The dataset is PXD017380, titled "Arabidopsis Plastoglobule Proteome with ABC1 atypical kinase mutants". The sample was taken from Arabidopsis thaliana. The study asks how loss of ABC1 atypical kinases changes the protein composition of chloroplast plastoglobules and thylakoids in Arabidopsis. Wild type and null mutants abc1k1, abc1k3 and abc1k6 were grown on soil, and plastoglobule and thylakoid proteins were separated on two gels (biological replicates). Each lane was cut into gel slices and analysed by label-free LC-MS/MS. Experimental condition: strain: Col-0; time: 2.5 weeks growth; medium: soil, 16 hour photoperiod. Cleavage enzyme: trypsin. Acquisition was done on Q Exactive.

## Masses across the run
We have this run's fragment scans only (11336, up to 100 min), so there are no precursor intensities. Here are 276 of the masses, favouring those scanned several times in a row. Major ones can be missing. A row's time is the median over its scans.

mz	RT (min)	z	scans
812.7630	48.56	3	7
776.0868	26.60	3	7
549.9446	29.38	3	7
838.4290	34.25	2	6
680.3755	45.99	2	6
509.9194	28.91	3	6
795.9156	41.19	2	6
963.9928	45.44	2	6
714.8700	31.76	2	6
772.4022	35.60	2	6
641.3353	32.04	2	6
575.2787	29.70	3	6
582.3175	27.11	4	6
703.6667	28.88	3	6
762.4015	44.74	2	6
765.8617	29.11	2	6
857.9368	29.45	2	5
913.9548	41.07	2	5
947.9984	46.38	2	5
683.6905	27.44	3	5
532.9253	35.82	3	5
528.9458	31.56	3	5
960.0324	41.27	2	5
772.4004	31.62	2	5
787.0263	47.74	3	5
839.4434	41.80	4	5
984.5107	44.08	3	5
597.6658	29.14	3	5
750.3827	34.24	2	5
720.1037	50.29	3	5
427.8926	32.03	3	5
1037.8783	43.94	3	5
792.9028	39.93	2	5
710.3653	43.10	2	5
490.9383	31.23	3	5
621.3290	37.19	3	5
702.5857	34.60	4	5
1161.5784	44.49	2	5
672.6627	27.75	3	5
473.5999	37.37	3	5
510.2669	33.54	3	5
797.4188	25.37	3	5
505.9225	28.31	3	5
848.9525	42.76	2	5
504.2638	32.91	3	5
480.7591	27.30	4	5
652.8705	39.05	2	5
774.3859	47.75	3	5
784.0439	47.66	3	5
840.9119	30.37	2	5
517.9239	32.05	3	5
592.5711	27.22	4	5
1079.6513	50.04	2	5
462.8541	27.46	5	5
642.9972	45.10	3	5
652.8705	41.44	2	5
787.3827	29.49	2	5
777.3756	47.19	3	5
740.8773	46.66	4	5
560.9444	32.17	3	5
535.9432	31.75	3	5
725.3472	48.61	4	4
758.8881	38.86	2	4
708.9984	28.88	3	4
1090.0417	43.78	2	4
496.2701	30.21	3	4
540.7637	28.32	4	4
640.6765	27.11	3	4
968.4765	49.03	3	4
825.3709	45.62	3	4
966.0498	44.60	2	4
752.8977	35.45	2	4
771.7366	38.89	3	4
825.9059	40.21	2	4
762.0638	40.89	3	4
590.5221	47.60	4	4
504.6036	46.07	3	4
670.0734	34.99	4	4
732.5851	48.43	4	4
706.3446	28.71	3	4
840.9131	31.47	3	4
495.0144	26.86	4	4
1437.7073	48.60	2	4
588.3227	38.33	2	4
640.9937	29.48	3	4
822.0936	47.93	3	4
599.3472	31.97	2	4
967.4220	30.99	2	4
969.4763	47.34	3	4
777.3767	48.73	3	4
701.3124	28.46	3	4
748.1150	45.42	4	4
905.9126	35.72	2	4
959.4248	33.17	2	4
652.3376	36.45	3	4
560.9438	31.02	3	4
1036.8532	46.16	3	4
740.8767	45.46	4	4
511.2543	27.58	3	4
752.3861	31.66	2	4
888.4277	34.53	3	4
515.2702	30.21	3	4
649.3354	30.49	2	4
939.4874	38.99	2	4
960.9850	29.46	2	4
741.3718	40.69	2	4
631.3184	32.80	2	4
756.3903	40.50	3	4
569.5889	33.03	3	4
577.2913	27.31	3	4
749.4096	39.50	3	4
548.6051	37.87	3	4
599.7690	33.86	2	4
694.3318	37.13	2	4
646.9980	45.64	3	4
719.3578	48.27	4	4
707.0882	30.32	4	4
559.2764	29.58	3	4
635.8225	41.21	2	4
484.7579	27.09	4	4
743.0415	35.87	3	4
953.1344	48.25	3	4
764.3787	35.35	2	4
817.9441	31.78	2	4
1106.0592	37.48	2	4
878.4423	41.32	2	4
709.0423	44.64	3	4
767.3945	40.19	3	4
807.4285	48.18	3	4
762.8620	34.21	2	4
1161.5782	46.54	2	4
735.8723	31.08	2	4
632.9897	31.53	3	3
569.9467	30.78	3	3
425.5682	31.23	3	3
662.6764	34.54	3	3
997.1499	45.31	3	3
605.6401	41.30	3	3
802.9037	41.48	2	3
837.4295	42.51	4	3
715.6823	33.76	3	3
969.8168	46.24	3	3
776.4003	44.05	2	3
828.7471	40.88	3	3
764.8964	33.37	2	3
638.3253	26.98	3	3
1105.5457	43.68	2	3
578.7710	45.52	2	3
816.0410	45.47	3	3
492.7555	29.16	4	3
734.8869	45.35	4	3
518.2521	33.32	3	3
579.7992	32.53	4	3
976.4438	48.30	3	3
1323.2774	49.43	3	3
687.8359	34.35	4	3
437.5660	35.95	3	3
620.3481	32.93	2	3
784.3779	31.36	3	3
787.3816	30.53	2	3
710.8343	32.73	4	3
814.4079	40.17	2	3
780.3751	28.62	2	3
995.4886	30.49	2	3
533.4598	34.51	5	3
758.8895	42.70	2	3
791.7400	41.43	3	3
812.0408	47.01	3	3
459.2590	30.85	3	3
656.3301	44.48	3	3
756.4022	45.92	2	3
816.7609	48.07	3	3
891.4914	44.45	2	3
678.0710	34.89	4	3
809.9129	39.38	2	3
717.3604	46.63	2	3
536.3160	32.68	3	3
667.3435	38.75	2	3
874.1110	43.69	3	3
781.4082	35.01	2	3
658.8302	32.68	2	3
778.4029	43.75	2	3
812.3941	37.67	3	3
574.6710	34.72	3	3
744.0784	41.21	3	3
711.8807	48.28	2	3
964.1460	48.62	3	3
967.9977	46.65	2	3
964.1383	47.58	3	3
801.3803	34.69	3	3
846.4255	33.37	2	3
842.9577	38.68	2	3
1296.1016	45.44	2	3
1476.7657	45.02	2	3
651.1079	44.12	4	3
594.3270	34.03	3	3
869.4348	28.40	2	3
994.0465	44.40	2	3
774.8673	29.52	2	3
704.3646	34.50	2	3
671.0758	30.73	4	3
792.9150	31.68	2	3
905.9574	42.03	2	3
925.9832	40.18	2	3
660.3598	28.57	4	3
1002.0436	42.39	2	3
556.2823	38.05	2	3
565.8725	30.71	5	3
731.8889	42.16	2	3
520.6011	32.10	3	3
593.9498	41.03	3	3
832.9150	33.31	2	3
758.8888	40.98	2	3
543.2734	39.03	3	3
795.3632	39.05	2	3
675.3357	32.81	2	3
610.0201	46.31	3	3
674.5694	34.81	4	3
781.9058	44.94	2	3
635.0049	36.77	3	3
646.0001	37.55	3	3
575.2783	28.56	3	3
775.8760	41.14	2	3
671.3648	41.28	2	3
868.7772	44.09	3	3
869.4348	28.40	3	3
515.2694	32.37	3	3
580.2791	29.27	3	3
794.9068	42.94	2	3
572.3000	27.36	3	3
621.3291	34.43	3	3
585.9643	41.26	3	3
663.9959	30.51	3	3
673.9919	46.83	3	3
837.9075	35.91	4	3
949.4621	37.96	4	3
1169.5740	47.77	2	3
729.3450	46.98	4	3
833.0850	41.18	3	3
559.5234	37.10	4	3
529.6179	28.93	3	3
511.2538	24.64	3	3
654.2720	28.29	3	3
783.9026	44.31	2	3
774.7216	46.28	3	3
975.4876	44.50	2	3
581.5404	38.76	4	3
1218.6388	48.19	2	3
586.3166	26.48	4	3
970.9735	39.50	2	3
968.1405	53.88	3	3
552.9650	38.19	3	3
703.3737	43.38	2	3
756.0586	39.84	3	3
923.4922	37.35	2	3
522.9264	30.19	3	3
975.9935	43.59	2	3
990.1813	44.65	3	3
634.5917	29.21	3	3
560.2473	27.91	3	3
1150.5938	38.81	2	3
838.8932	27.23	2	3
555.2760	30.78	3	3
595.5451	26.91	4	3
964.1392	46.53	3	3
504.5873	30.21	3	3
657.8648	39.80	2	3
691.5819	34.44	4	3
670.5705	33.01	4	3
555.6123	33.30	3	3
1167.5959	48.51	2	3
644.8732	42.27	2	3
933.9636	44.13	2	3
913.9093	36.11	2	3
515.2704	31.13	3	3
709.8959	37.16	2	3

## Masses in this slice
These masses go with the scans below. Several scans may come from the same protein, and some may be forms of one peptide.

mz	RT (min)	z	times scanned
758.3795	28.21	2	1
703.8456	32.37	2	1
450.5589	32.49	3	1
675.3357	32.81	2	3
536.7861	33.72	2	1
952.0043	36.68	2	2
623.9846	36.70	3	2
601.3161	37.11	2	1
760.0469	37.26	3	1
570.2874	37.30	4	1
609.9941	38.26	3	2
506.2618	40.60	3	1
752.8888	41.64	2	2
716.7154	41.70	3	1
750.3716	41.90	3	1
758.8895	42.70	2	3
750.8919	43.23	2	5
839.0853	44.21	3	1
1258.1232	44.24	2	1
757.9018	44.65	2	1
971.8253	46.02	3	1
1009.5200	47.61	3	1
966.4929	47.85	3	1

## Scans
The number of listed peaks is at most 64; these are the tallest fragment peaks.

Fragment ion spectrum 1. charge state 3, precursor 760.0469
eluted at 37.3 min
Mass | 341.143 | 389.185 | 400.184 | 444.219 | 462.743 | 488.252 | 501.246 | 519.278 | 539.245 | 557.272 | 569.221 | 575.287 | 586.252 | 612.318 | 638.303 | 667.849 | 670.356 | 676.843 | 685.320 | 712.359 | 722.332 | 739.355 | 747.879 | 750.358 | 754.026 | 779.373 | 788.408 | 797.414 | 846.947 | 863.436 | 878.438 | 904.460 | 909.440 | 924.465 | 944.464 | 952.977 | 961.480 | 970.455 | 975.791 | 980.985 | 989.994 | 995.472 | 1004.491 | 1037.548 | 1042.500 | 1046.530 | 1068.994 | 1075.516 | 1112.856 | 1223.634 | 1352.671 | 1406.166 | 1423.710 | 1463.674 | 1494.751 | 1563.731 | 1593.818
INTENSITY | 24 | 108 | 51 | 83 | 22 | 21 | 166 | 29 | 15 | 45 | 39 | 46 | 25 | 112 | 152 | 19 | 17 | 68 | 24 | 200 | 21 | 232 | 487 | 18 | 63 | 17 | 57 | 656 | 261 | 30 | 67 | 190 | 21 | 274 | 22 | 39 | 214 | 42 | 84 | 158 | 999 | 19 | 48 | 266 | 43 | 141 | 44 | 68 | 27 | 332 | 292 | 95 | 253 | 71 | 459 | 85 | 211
Match: DALGNDVVAAEWLK(+57.02)THGPGDR - likely, 75%
Protein: Cytochrome b6-f complex iron-sulfur subunit, chloroplastic (petC, Q9ZR03), if the peptide is right
Peaks accounted for: 400.184: int. LGND, 444.219: y4+, 462.743: y8++, 501.246: y5+, 519.278: y9++, 569.221: b6-NH3+, 586.252: b6+, 612.318: y10++, 638.303: y6+, 676.843: y11++, 685.320: b7+, 712.359: y12++, 722.332: y7-NH3+, 739.355: y7+, 747.879: y13++, 788.408: y14-H2O++, 797.414: y14++, 846.947: y15++, 904.460: y16++, 909.440: b10-NH3+, 924.465: y8+, 952.977: y17-NH3++, 961.480: y17++, 980.985: y18-H2O++, 989.994: y18++, 1037.548: y9+, 1046.530: y19++, 1223.634: y10+, 1352.671: y11+, 1423.710: y12+, 1494.751: y13+, 1593.818: y14+

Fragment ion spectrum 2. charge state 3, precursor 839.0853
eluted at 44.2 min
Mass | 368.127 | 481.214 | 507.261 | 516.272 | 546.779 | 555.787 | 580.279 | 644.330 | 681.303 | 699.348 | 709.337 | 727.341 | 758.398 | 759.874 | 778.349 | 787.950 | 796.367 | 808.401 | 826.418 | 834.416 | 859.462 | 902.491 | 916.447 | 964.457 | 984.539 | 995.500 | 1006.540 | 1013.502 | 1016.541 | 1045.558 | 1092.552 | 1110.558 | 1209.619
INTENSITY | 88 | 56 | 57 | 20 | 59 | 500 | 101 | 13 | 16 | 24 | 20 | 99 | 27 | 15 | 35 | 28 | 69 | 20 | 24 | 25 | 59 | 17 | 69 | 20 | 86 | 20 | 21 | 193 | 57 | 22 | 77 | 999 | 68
Match: GYM(+15.99)LVPYATFFVPPGTGGGGGGTPAK - very likely, 90%
Protein: Cytochrome b6-f complex iron-sulfur subunit, chloroplastic (petC, Q9ZR03)
Peaks accounted for: 368.127: b3+, 481.214: b4+, 507.261: y13++, 546.779: y14-H2O++, 555.787: y14++, 580.279: b5+, 644.330: y8+, 727.341: int. PYATFF, 916.447: y12+, 995.500: y13-H2O+, 1013.502: y13+, 1092.552: y14-H2O+, 1110.558: y14+, 1209.619: y15+

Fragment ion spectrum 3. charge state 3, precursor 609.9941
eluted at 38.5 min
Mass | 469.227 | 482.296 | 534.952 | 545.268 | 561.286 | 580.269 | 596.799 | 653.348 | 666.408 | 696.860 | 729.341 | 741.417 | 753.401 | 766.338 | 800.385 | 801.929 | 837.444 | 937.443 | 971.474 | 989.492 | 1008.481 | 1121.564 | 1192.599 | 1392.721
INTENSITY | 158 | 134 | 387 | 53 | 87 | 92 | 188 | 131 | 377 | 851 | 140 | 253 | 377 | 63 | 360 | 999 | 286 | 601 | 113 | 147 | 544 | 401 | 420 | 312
Match: GPAPLSLALAHADID(-18.01)EAGK - toss-up, 45%; alternatively GPAPLSLALAHAD(-18.01)IDEAGK - toss-up, 40%
The fragments leave the site open.
Protein: Cytochrome b6-f complex iron-sulfur subunit, chloroplastic (petC, Q9ZR03)
Peaks accounted for under the best match: 469.227: y9++, 482.296: int. PLSLA, 561.286: y11++, 596.799: y12++, 653.348: y13++, 696.860: y14++, 729.341: y7+, 753.401: y15++, 800.385: y8+, 801.929: y16++, 837.444: y17++, 937.443: y9+, 1008.481: y10+, 1121.564: y11+, 1192.599: y12+, 1392.721: y14+

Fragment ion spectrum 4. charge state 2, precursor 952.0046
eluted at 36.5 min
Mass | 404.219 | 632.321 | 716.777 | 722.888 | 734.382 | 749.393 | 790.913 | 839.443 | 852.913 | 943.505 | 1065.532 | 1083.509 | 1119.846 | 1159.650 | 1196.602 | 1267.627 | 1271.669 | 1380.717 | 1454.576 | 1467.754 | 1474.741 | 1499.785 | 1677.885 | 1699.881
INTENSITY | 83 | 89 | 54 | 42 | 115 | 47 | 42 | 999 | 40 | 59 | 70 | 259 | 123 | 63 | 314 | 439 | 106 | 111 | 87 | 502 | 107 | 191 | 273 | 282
Match: GPAPLSLALAH(+57.02)ADIDEAGK - likely, 70%
Protein: Cytochrome b6-f complex iron-sulfur subunit, chloroplastic (petC, Q9ZR03), if the peptide is right
Peaks accounted for: 404.219: y4+, 632.321: y6+, 734.382: y14++, 790.913: y15++, 839.443: y16++, 943.505: precursor-NH3++, 1083.509: y10+, 1196.602: y11+, 1267.627: y12+, 1271.669: b13+, 1380.717: y13+, 1467.754: y14+, 1499.785: b15+, 1677.885: y16+, 1699.881: b17+

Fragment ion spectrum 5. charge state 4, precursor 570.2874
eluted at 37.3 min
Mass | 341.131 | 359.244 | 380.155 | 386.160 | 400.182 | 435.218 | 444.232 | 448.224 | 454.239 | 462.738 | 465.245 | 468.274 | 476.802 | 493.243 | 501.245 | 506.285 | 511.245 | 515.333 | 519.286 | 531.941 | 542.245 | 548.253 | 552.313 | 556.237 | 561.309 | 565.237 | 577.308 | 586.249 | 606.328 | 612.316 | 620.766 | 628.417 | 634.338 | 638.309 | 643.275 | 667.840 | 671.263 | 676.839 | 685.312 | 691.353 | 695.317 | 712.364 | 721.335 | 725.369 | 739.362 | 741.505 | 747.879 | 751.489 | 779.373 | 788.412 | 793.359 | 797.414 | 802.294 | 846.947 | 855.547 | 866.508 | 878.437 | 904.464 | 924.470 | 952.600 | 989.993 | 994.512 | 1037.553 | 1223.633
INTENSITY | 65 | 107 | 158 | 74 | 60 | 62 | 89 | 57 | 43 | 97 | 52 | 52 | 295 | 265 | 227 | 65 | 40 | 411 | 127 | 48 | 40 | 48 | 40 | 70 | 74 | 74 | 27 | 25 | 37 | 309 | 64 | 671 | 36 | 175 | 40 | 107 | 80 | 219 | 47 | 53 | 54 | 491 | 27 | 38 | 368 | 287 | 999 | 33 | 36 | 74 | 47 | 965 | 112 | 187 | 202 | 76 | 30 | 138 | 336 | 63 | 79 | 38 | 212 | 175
Match: DALGNDVVAAEWLK(+57.02)THGPGDR - likely, 70%
Protein: Cytochrome b6-f complex iron-sulfur subunit, chloroplastic (petC, Q9ZR03), if the peptide is right
Peaks accounted for: 400.182: int. LGND, 462.738: y8++, 501.245: y5+, 519.286: y9++, 531.941: y14+++, 586.249: b6+, 612.316: y10++, 638.309: y6+, 667.840: y11-H2O++, 676.839: y11++, 685.312: b7+, 712.364: y12++, 721.335: y7-H2O+, 739.362: y7+, 747.879: y13++, 788.412: y14-H2O++, 797.414: y14++, 846.947: y15++, 904.464: y16++, 924.470: y8+, 989.993: y18++, 1037.553: y9+, 1223.633: y10+

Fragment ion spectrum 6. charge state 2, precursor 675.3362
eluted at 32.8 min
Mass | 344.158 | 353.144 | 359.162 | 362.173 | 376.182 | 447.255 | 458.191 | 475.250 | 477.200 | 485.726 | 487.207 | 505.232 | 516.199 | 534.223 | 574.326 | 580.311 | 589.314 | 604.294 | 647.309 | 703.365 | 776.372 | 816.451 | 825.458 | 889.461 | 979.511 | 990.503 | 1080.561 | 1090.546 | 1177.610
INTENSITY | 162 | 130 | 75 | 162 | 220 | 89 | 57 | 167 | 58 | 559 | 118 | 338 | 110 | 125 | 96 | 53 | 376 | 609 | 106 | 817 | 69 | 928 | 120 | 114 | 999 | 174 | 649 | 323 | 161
Match: GDPTYLVVENDK - near certain, 99%
Protein: Cytochrome b6-f complex iron-sulfur subunit, chloroplastic (petC, Q9ZR03)
Peaks accounted for: 353.144: b4-H2O+, 359.162: y3-NH3+, 362.173: int. PTY, 376.182: y3+, 458.191: int. VEND, 477.200: int. DPTY, 487.207: y4-H2O+, 505.232: y4+, 516.199: b5-H2O+, 534.223: b5+, 574.326: int. PTYLV, 580.311: y10-H2O++, 589.314: y10++, 604.294: y5+, 647.309: b6+, 703.365: y6+, 816.451: y7+, 979.511: y8+, 1080.561: y9+, 1177.610: y10+

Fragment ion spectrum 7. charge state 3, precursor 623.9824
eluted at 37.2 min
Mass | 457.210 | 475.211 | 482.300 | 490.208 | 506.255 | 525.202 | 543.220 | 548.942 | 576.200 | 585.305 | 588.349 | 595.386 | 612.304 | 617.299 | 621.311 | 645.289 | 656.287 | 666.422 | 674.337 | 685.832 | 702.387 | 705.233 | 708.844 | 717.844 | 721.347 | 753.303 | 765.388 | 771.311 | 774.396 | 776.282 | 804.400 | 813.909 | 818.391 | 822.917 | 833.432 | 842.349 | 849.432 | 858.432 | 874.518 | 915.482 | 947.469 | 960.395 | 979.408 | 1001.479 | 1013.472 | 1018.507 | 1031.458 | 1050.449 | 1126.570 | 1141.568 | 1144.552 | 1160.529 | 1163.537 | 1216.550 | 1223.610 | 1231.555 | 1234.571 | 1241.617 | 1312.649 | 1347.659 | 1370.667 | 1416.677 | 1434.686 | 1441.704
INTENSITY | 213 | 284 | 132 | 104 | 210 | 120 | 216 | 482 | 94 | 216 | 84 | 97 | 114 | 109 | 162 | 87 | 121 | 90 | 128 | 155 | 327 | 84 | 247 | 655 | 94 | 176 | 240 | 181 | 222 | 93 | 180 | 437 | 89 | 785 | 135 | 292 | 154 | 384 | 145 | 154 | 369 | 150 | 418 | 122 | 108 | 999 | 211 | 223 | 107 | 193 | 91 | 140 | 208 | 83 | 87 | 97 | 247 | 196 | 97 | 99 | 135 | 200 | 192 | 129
Match: GPAPLSLALAHADIDEAGK + an aluminium ion in place of three protons (+23.958 Da) (site open) - very likely, 90%
Protein: Cytochrome b6-f complex iron-sulfur subunit, chloroplastic (petC, Q9ZR03)
Peaks accounted for: 482.300: int. PLSLA, 490.208: y9++, 595.386: int. PLSLAL, 656.287: y6+, 674.337: y13++, 708.844: y14-H2O++, 717.844: y14++, 753.303: y7-H2O+, 765.388: y15-H2O++, 771.311: y7+, 774.396: y15++, 813.909: y16-H2O++, 822.917: y16++, 842.349: y8+, 849.432: y17-H2O++, 858.432: y17++, 979.408: y9+, 1050.449: y10+, 1163.537: y11+, 1216.550: y12-H2O+, 1234.571: y12+, 1347.659: y13+, 1416.677: y14-H2O+, 1434.686: y14+

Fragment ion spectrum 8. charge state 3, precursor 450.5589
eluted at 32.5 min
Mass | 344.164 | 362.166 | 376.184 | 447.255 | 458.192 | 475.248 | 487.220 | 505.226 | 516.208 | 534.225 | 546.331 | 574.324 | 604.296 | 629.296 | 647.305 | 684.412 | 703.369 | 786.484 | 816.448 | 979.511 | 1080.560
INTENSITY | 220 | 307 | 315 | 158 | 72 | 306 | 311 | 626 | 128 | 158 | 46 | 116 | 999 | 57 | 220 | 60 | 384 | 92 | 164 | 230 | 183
Same neutral mass as scan 6, in a different charge state and at about the same time. Shared peaks include scan 6's b6+, y3+, y4+, y5+, y6+, y7+, y8+ and y9+.
Match: GDPTYLVVENDK - near certain, 99%
Protein: Cytochrome b6-f complex iron-sulfur subunit, chloroplastic (petC, Q9ZR03)
Peaks accounted for: 376.184: y3+, 458.192: int. VEND, 487.220: y4-H2O+, 505.226: y4+, 516.208: b5-H2O+, 534.225: b5+, 574.324: int. PTYLV, 604.296: y5+, 629.296: b6-H2O+, 647.305: b6+, 703.369: y6+, 816.448: y7+, 979.511: y8+, 1080.560: y9+

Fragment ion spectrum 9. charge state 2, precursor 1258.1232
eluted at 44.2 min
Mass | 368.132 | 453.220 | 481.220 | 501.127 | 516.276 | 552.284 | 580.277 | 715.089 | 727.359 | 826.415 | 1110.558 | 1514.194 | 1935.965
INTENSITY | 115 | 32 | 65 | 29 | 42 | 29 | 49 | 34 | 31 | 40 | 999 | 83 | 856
Same neutral mass as scan 2, in a different charge state and at about the same time. The peaks in common include that scan's b3+, b4+, b5+ and y14+.
Match: GYM(+15.99)LVPYATFFVPPGTGGGGGGTPAK - toss-up, 60%
Protein: Cytochrome b6-f complex iron-sulfur subunit, chloroplastic (petC, Q9ZR03), if the peptide is right
Peaks accounted for: 368.132: b3+, 453.220: a4+, 481.220: b4+, 552.284: a5+, 580.277: b5+, 1110.558: y14+, 1935.965: y21+

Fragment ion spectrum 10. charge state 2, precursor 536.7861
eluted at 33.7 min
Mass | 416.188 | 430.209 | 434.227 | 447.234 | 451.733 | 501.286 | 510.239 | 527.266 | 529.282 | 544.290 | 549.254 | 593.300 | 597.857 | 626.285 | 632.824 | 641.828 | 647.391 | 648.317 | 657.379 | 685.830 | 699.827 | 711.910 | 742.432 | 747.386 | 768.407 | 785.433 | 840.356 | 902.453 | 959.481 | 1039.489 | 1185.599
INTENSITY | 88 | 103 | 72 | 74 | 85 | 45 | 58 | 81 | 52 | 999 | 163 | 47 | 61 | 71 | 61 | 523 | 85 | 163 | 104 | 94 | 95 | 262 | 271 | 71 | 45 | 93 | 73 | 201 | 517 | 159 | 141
Match: LGC(+57.02)VVPWNK - near certain, 99%
Protein: Cytochrome b6-f complex iron-sulfur subunit, chloroplastic (petC, Q9ZR03)
Peaks accounted for: 430.209: b4+, 447.234: y3+, 451.733: y7++, 501.286: a5+, 527.266: y4-NH3+, 529.282: b5+, 544.290: y4+, 742.432: y6+, 902.453: y7+, 959.481: y8+

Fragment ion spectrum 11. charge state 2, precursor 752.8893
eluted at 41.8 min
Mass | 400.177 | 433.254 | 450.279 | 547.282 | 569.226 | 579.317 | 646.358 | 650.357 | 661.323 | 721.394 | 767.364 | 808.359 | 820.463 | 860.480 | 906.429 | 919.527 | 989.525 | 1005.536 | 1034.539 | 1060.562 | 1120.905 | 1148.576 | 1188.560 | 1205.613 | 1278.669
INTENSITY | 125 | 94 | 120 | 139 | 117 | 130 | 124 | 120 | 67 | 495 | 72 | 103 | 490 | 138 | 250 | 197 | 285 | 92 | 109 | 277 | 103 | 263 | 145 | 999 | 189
Match: DALGNDVVAAEW(+3.99)LK - very likely, 85%
Protein: Cytochrome b6-f complex iron-sulfur subunit, chloroplastic (petC, Q9ZR03)
Peaks accounted for: 433.254: y3-NH3+, 450.279: y3+, 569.226: b6-NH3+, 579.317: y4+, 650.357: y5+, 721.394: y6+, 767.364: b8-NH3+, 820.463: y7+, 919.527: y8+, 1034.539: y9+, 1148.576: y10+, 1205.613: y11+

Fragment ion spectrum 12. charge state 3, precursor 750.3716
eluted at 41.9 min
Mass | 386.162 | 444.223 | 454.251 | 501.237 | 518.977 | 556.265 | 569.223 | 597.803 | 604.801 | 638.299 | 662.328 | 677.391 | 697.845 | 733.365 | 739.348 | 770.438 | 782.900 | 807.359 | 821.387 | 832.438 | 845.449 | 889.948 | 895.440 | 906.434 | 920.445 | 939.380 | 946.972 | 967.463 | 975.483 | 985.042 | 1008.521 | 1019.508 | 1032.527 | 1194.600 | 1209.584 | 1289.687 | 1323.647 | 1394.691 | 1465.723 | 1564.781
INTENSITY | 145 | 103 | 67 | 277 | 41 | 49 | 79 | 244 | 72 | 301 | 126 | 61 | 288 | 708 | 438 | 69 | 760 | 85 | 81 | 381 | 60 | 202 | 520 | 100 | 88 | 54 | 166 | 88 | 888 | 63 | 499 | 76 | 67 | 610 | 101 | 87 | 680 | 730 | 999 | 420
Against scan 11, this peptide measures about 744.33 Da heavier. Shifted by that mass: scan 11's y3+ to 1194.600 (y10+ here), y4+ to 1323.647 (y11+ here), y5+ to 1394.691 (y12+ here), y6+ to 1465.723 (y13+ here), y7+ to 1564.781 (y14+ here).
Match: DALGNDVVAAEWLK(+27.99)THGPGDR - very likely, 85%
Protein: Cytochrome b6-f complex iron-sulfur subunit, chloroplastic (petC, Q9ZR03)
Peaks accounted for: 444.223: y4+, 501.237: y5+, 569.223: b6-NH3+, 597.803: y10++, 638.299: y6+, 662.328: y11++, 697.845: y12++, 733.365: y13++, 739.348: y7+, 782.900: y14++, 832.438: y15++, 889.948: y16++, 895.440: y8+, 946.972: y17++, 975.483: y18++, 1008.521: y9+, 1194.600: y10+, 1323.647: y11+, 1394.691: y12+, 1465.723: y13+, 1564.781: y14+

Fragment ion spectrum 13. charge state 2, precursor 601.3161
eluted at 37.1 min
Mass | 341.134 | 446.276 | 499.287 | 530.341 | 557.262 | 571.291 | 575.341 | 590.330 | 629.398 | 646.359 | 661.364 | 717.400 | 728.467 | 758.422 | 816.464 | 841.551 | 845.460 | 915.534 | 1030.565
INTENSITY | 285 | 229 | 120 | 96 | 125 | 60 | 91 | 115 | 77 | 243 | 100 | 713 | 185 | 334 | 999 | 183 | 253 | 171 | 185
Match: GNDVVAAEWLK - near certain, 99%
Protein: Cytochrome b6-f complex iron-sulfur subunit, chloroplastic (petC, Q9ZR03)
Peaks accounted for: 446.276: y3+, 646.359: y5+, 717.400: y6+, 816.464: y7+, 915.534: y8+, 1030.565: y9+

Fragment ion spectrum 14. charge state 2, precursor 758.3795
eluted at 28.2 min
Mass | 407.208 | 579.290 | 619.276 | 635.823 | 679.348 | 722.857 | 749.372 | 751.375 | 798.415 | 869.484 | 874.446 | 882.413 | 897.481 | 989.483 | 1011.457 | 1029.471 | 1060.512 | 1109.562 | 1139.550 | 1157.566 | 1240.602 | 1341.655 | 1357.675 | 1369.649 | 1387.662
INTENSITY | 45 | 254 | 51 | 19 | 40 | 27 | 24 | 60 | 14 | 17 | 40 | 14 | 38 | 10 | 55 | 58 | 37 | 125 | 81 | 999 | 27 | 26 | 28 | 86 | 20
Match: ASSIPADRVPDMEK - near certain, 99%
Protein: Cytochrome b6-f complex iron-sulfur subunit, chloroplastic (petC, Q9ZR03)
Peaks accounted for: 579.290: y10++, 619.276: y5+, 635.823: y11++, 679.348: y12++, 722.857: y13++, 749.372: precursor-H2O++, 798.415: b8+, 869.484: a9+, 874.446: y7+, 897.481: b9+, 989.483: y8+, 1060.512: y9+, 1109.562: b11+, 1139.550: y10-H2O+, 1157.566: y10+, 1240.602: b12+, 1341.655: a13+, 1357.675: y12+, 1369.649: b13+

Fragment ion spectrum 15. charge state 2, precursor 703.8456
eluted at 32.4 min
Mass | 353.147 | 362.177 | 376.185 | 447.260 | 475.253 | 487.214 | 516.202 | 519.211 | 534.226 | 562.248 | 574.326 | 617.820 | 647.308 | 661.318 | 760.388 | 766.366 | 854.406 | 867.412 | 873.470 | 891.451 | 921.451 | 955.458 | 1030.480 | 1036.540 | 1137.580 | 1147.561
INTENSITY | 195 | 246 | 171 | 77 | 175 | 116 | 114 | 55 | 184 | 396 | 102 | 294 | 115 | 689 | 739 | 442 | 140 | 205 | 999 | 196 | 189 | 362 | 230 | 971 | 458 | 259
Relative to scan 6, this peptide measures about 57.02 Da heavier. The peaks in common include scan 6's b5+, b6+ and y3+. Shifted by that mass: that scan's y4+ to 562.248, y5+ to 661.318, y6+ to 760.388, y7+ to 873.470, y8+ to 1036.540.
Match: GDPTYLVVE(+57.02)NDK - likely, 70%
Protein: Cytochrome b6-f complex iron-sulfur subunit, chloroplastic (petC, Q9ZR03), if the peptide is right
Peaks accounted for: 353.147: b4-H2O+, 376.185: y3+, 534.226: b5+, 562.248: y4+, 574.326: int. PTYLV, 617.820: y10++, 647.308: b6+, 661.318: y5+, 760.388: y6+, 873.470: y7+, 1036.540: y8+, 1137.580: y9+

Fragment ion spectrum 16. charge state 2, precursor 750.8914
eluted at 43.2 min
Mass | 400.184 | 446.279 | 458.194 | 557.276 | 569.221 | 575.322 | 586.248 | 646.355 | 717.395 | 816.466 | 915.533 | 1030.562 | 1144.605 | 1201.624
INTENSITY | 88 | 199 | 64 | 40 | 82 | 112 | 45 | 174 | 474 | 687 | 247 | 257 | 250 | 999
Compared with scan 11, this peptide measures about 4.00 Da lighter. Moved by the same mass: that scan's y3+ to 446.279, y4+ to 575.322, y5+ to 646.355, y6+ to 717.395, y7+ to 816.466.
Match: DALGNDVVAAEWLK - near certain, 99%
Protein: Cytochrome b6-f complex iron-sulfur subunit, chloroplastic (petC, Q9ZR03)
Peaks accounted for: 400.184: int. LGND, 446.279: y3+, 569.221: b6-NH3+, 575.322: y4+, 586.248: b6+, 646.355: y5+, 717.395: y6+, 816.466: y7+, 915.533: y8+, 1030.562: y9+, 1144.605: y10+, 1201.624: y11+

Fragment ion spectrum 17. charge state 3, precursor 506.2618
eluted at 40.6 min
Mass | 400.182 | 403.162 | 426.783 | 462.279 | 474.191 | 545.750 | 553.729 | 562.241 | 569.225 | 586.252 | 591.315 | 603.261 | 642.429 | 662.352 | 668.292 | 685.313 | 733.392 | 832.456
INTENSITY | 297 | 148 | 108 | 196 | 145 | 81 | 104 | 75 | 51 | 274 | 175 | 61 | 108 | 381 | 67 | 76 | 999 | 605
Match: DALGNDVVAAEW(+15.99)LK - toss-up, 40%
Protein: Cytochrome b6-f complex iron-sulfur subunit, chloroplastic (petC, Q9ZR03), if the peptide is right
Peaks accounted for: 400.182: int. LGND, 403.162: int. AEW(+15.99), 462.279: y3+, 569.225: b6-NH3+, 586.252: b6+, 591.315: y4+, 662.352: y5+, 668.292: b7-NH3+, 685.313: b7+, 733.392: y6+, 832.456: y7+

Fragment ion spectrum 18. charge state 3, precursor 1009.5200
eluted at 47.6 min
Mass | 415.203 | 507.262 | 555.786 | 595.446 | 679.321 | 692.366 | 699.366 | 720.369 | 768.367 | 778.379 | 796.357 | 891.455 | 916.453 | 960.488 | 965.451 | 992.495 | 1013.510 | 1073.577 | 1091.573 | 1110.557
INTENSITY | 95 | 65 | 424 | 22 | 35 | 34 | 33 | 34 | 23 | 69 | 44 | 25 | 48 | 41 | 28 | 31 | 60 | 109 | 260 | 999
Against scan 2, this peptide measures about 511.30 Da heavier. Recurring here: that scan's y12+, y13+, y13++, y14+ and y14++. Shifted by that mass: scan 2's b5+ to 1091.573 (b10+ here).
Match: LSLPTGYM(+15.99)LVPYATFFVPPGTGGGGGGTPAK - toss-up, 55%; alternatively LSLP(+15.99)TGYMLVPYATFFVPPGTGGGGGGTPAK - long shot, 5%
The fragments leave the site open.
Protein: Cytochrome b6-f complex iron-sulfur subunit, chloroplastic (petC, Q9ZR03), if the peptide is right
Peaks accounted for under the best match: 507.262: y13++, 555.786: y14++, 916.453: y12+, 992.495: b9+, 1013.510: y13+, 1073.577: b10-H2O+, 1091.573: b10+, 1110.557: y14+

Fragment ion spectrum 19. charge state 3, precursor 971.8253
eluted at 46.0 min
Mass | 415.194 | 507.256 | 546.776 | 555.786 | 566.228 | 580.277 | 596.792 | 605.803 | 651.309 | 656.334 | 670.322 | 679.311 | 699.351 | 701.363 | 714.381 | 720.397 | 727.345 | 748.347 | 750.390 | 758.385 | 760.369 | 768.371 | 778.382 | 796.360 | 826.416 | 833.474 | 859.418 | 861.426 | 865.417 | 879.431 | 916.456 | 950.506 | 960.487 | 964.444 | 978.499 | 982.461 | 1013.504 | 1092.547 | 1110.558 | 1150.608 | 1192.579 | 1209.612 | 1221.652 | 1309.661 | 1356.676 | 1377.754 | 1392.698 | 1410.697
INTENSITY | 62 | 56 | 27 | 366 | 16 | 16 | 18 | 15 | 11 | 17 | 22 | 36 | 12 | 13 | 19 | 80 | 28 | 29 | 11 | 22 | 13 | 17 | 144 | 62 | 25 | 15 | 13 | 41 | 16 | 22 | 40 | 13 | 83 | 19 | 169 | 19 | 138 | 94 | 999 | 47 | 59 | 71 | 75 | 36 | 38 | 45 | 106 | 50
Against scan 2, this peptide measures about 398.22 Da heavier. The peaks in common include scan 2's y12+, y13+, y13++, y14+, y14++ and y15+. Moved by the same mass: that scan's b4+ to 879.431 (b8+ here), b5+ to 978.499 (b9+ here).
Match: SLPTGYM(+15.99)LVPYATFFVPPGTGGGGGGTPAK - likely, 80%; alternatively SLP(+15.99)TGYMLVPYATFFVPPGTGGGGGGTPAK - long shot, 10%
The fragments leave the site open.
Protein: Cytochrome b6-f complex iron-sulfur subunit, chloroplastic (petC, Q9ZR03)
Peaks accounted for under the best match: 507.256: y13++, 546.776: y14-H2O++, 555.786: y14++, 566.228: int. PTGYM(+15.99), 580.277: int. PYATF, 596.792: y15-NH3++, 679.311: int. PTGYM(+15.99)L, 701.363: y9+, 727.345: int. PYATFF, 748.347: b7-H2O+, 758.385: y10+, 859.418: y11+, 861.426: b8-H2O+, 879.431: b8+, 916.456: y12+, 950.506: a9+, 960.487: b9-H2O+, 978.499: b9+, 1013.504: y13+, 1092.547: y14-H2O+, 1110.558: y14+, 1192.579: y15-NH3+, 1209.612: y15+, 1309.661: b12+, 1356.676: y16+, 1392.698: b13-H2O+, 1410.697: b13+

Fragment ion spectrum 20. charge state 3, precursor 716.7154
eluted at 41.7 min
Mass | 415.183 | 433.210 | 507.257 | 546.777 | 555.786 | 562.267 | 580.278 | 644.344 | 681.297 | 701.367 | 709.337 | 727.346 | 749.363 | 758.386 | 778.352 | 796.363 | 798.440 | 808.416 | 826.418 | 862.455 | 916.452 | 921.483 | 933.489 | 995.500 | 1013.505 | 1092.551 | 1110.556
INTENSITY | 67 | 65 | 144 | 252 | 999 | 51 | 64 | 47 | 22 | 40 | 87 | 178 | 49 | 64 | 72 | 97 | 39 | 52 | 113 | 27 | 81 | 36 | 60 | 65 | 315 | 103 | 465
Against scan 2, the neutral mass is about 367.11 Da lighter. The peaks in common include scan 2's y8+, y12+, y13+, y13++, y14+ and y14++.
Match: LVPYATFFVPPGTGGGGGGTPAK - very likely, 90%
Protein: Cytochrome b6-f complex iron-sulfur subunit, chloroplastic (petC, Q9ZR03)
Peaks accounted for: 433.210: int. PYAT, 507.257: y13++, 546.777: y14-H2O++, 555.786: y14++, 580.278: int. PYATF, 644.344: y8+, 701.367: y9+, 727.346: int. PYATFF, 758.386: y10+, 916.452: y12+, 921.483: b8-H2O+, 995.500: y13-H2O+, 1013.505: y13+, 1092.551: y14-H2O+, 1110.556: y14+

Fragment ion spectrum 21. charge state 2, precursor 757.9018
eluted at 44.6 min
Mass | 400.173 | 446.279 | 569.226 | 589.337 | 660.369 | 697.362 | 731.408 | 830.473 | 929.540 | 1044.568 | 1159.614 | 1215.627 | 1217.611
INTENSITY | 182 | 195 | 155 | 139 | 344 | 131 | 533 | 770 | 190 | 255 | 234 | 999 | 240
Against scan 16, this peptide measures about 14.02 Da heavier. Recurring here: scan 16's y3+. Shifted by that mass: that scan's y4+ to 589.337, y5+ to 660.369, y6+ to 731.408, y7+ to 830.473, y8+ to 929.540.
Match: DALGNDVVAAE(+14.02)WLK - very likely, 85%
Protein: Cytochrome b6-f complex iron-sulfur subunit, chloroplastic (petC, Q9ZR03)
Peaks accounted for: 446.279: y3+, 569.226: b6-NH3+, 589.337: y4+, 660.369: y5+, 731.408: y6+, 830.473: y7+, 929.540: y8+, 1044.568: y9+, 1215.627: y11+

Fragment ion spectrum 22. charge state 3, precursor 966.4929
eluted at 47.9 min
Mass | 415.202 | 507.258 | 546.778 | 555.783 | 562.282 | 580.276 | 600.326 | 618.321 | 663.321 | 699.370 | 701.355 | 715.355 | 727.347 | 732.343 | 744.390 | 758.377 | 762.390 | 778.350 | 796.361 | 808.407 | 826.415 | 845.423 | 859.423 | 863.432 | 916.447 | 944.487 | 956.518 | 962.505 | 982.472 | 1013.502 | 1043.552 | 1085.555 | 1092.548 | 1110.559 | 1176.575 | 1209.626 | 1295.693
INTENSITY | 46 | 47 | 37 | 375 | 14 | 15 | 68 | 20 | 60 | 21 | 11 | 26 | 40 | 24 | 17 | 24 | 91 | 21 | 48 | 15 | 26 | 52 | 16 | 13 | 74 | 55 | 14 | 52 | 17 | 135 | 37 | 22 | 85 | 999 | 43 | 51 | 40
Compared with scan 20, the neutral mass is about 749.33 Da heavier. Recurring here: scan 20's y9+, y10+, y12+, y13+, y13++, y14+ and y14++.
Match: SLPTGYMLVPYATFFVPPGTGGGGGGTPAK - very likely, 90%
Protein: Cytochrome b6-f complex iron-sulfur subunit, chloroplastic (petC, Q9ZR03)
Peaks accounted for: 507.258: y13++, 546.778: y14-H2O++, 555.783: y14++, 580.276: int. PYATF, 663.321: int. PTGYML, 701.355: y9+, 727.347: int. PYATFF, 732.343: b7-H2O+, 758.377: y10+, 845.423: b8-H2O+, 859.423: y11+, 863.432: b8+, 916.447: y12+, 944.487: b9-H2O+, 962.505: b9+, 1013.502: y13+, 1092.548: y14-H2O+, 1110.559: y14+, 1209.626: y15+

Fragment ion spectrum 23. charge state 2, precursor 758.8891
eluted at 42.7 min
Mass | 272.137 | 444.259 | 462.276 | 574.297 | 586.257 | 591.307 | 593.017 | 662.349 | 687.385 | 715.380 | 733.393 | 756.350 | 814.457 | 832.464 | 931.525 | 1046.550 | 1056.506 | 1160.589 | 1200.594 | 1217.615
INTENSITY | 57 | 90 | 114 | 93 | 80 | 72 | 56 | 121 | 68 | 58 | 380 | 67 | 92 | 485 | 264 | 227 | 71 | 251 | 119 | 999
Compared with scan 16, the neutral mass is about 16.00 Da heavier. Shared peaks include scan 16's b6+. Moved by the same mass: scan 16's y3+ to 462.276, y4+ to 591.307, y5+ to 662.349, y6+ to 733.393, y7+ to 832.464.
Match: DALGNDVVAAEW(+15.99)LK - likely, 75%
Protein: Cytochrome b6-f complex iron-sulfur subunit, chloroplastic (petC, Q9ZR03), if the peptide is right
Peaks accounted for: 444.259: y3-H2O+, 462.276: y3+, 574.297: y4-NH3+, 586.257: b6+, 591.307: y4+, 662.349: y5+, 715.380: y6-H2O+, 733.393: y6+, 814.457: y7-H2O+, 832.464: y7+, 931.525: y8+, 1046.550: y9+, 1160.589: y10+, 1200.594: y11-NH3+, 1217.615: y11+

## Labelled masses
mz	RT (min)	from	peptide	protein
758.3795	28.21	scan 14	ASSIPADRVPDMEK	petC
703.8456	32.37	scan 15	GDPTYLVVE(+57.02)NDK (uncertain)	petC, if the peptide is right
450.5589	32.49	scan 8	GDPTYLVVENDK	petC
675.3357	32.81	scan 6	GDPTYLVVENDK	petC
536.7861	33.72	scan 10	LGC(+57.02)VVPWNK	petC
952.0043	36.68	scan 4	GPAPLSLALAH(+57.02)ADIDEAGK (uncertain)	petC, if the peptide is right
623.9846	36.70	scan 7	GPAPLSLALAHADIDEAGK with an aluminium ion in place of three protons (+23.958 Da); the site is not settled	petC
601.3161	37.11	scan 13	GNDVVAAEWLK	petC
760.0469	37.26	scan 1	DALGNDVVAAEWLK(+57.02)THGPGDR (uncertain)	petC, if the peptide is right
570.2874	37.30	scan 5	DALGNDVVAAEWLK(+57.02)THGPGDR (uncertain)	petC, if the peptide is right
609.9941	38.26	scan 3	GPAPLSLALAHADID(-18.01)EAGK (site uncertain)	petC
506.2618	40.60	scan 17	DALGNDVVAAEW(+15.99)LK (only a guess)	petC, if the peptide is right
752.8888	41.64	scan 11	DALGNDVVAAEW(+3.99)LK	petC
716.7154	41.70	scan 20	LVPYATFFVPPGTGGGGGGTPAK	petC
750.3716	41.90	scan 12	DALGNDVVAAEWLK(+27.99)THGPGDR	petC
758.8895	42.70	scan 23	DALGNDVVAAEW(+15.99)LK (uncertain)	petC, if the peptide is right
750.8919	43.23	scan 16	DALGNDVVAAEWLK	petC
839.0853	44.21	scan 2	GYM(+15.99)LVPYATFFVPPGTGGGGGGTPAK	petC
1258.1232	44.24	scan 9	GYM(+15.99)LVPYATFFVPPGTGGGGGGTPAK (uncertain)	petC, if the peptide is right
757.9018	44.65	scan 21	DALGNDVVAAE(+14.02)WLK	petC
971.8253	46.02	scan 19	SLPTGYM(+15.99)LVPYATFFVPPGTGGGGGGTPAK (site uncertain)	petC
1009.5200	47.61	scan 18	LSLPTGYM(+15.99)LVPYATFFVPPGTGGGGGGTPAK (uncertain)	petC, if the peptide is right
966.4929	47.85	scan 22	SLPTGYMLVPYATFFVPPGTGGGGGGTPAK	petC

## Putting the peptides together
- Scans 2, 3, 6, 7, 8, 10, 11, 12, 13, 14, 16, 19, 20, 21 and 22: 10 peptides of Cytochrome b6-f complex iron-sulfur subunit, chloroplastic (petC, Q9ZR03). These scans cover residues 51-64, 77-127, 135-146, 160-168 and 191-209 of its 229 residues. Scans 1, 4, 5, 9, 15, 17, 18 and 23 may belong here too.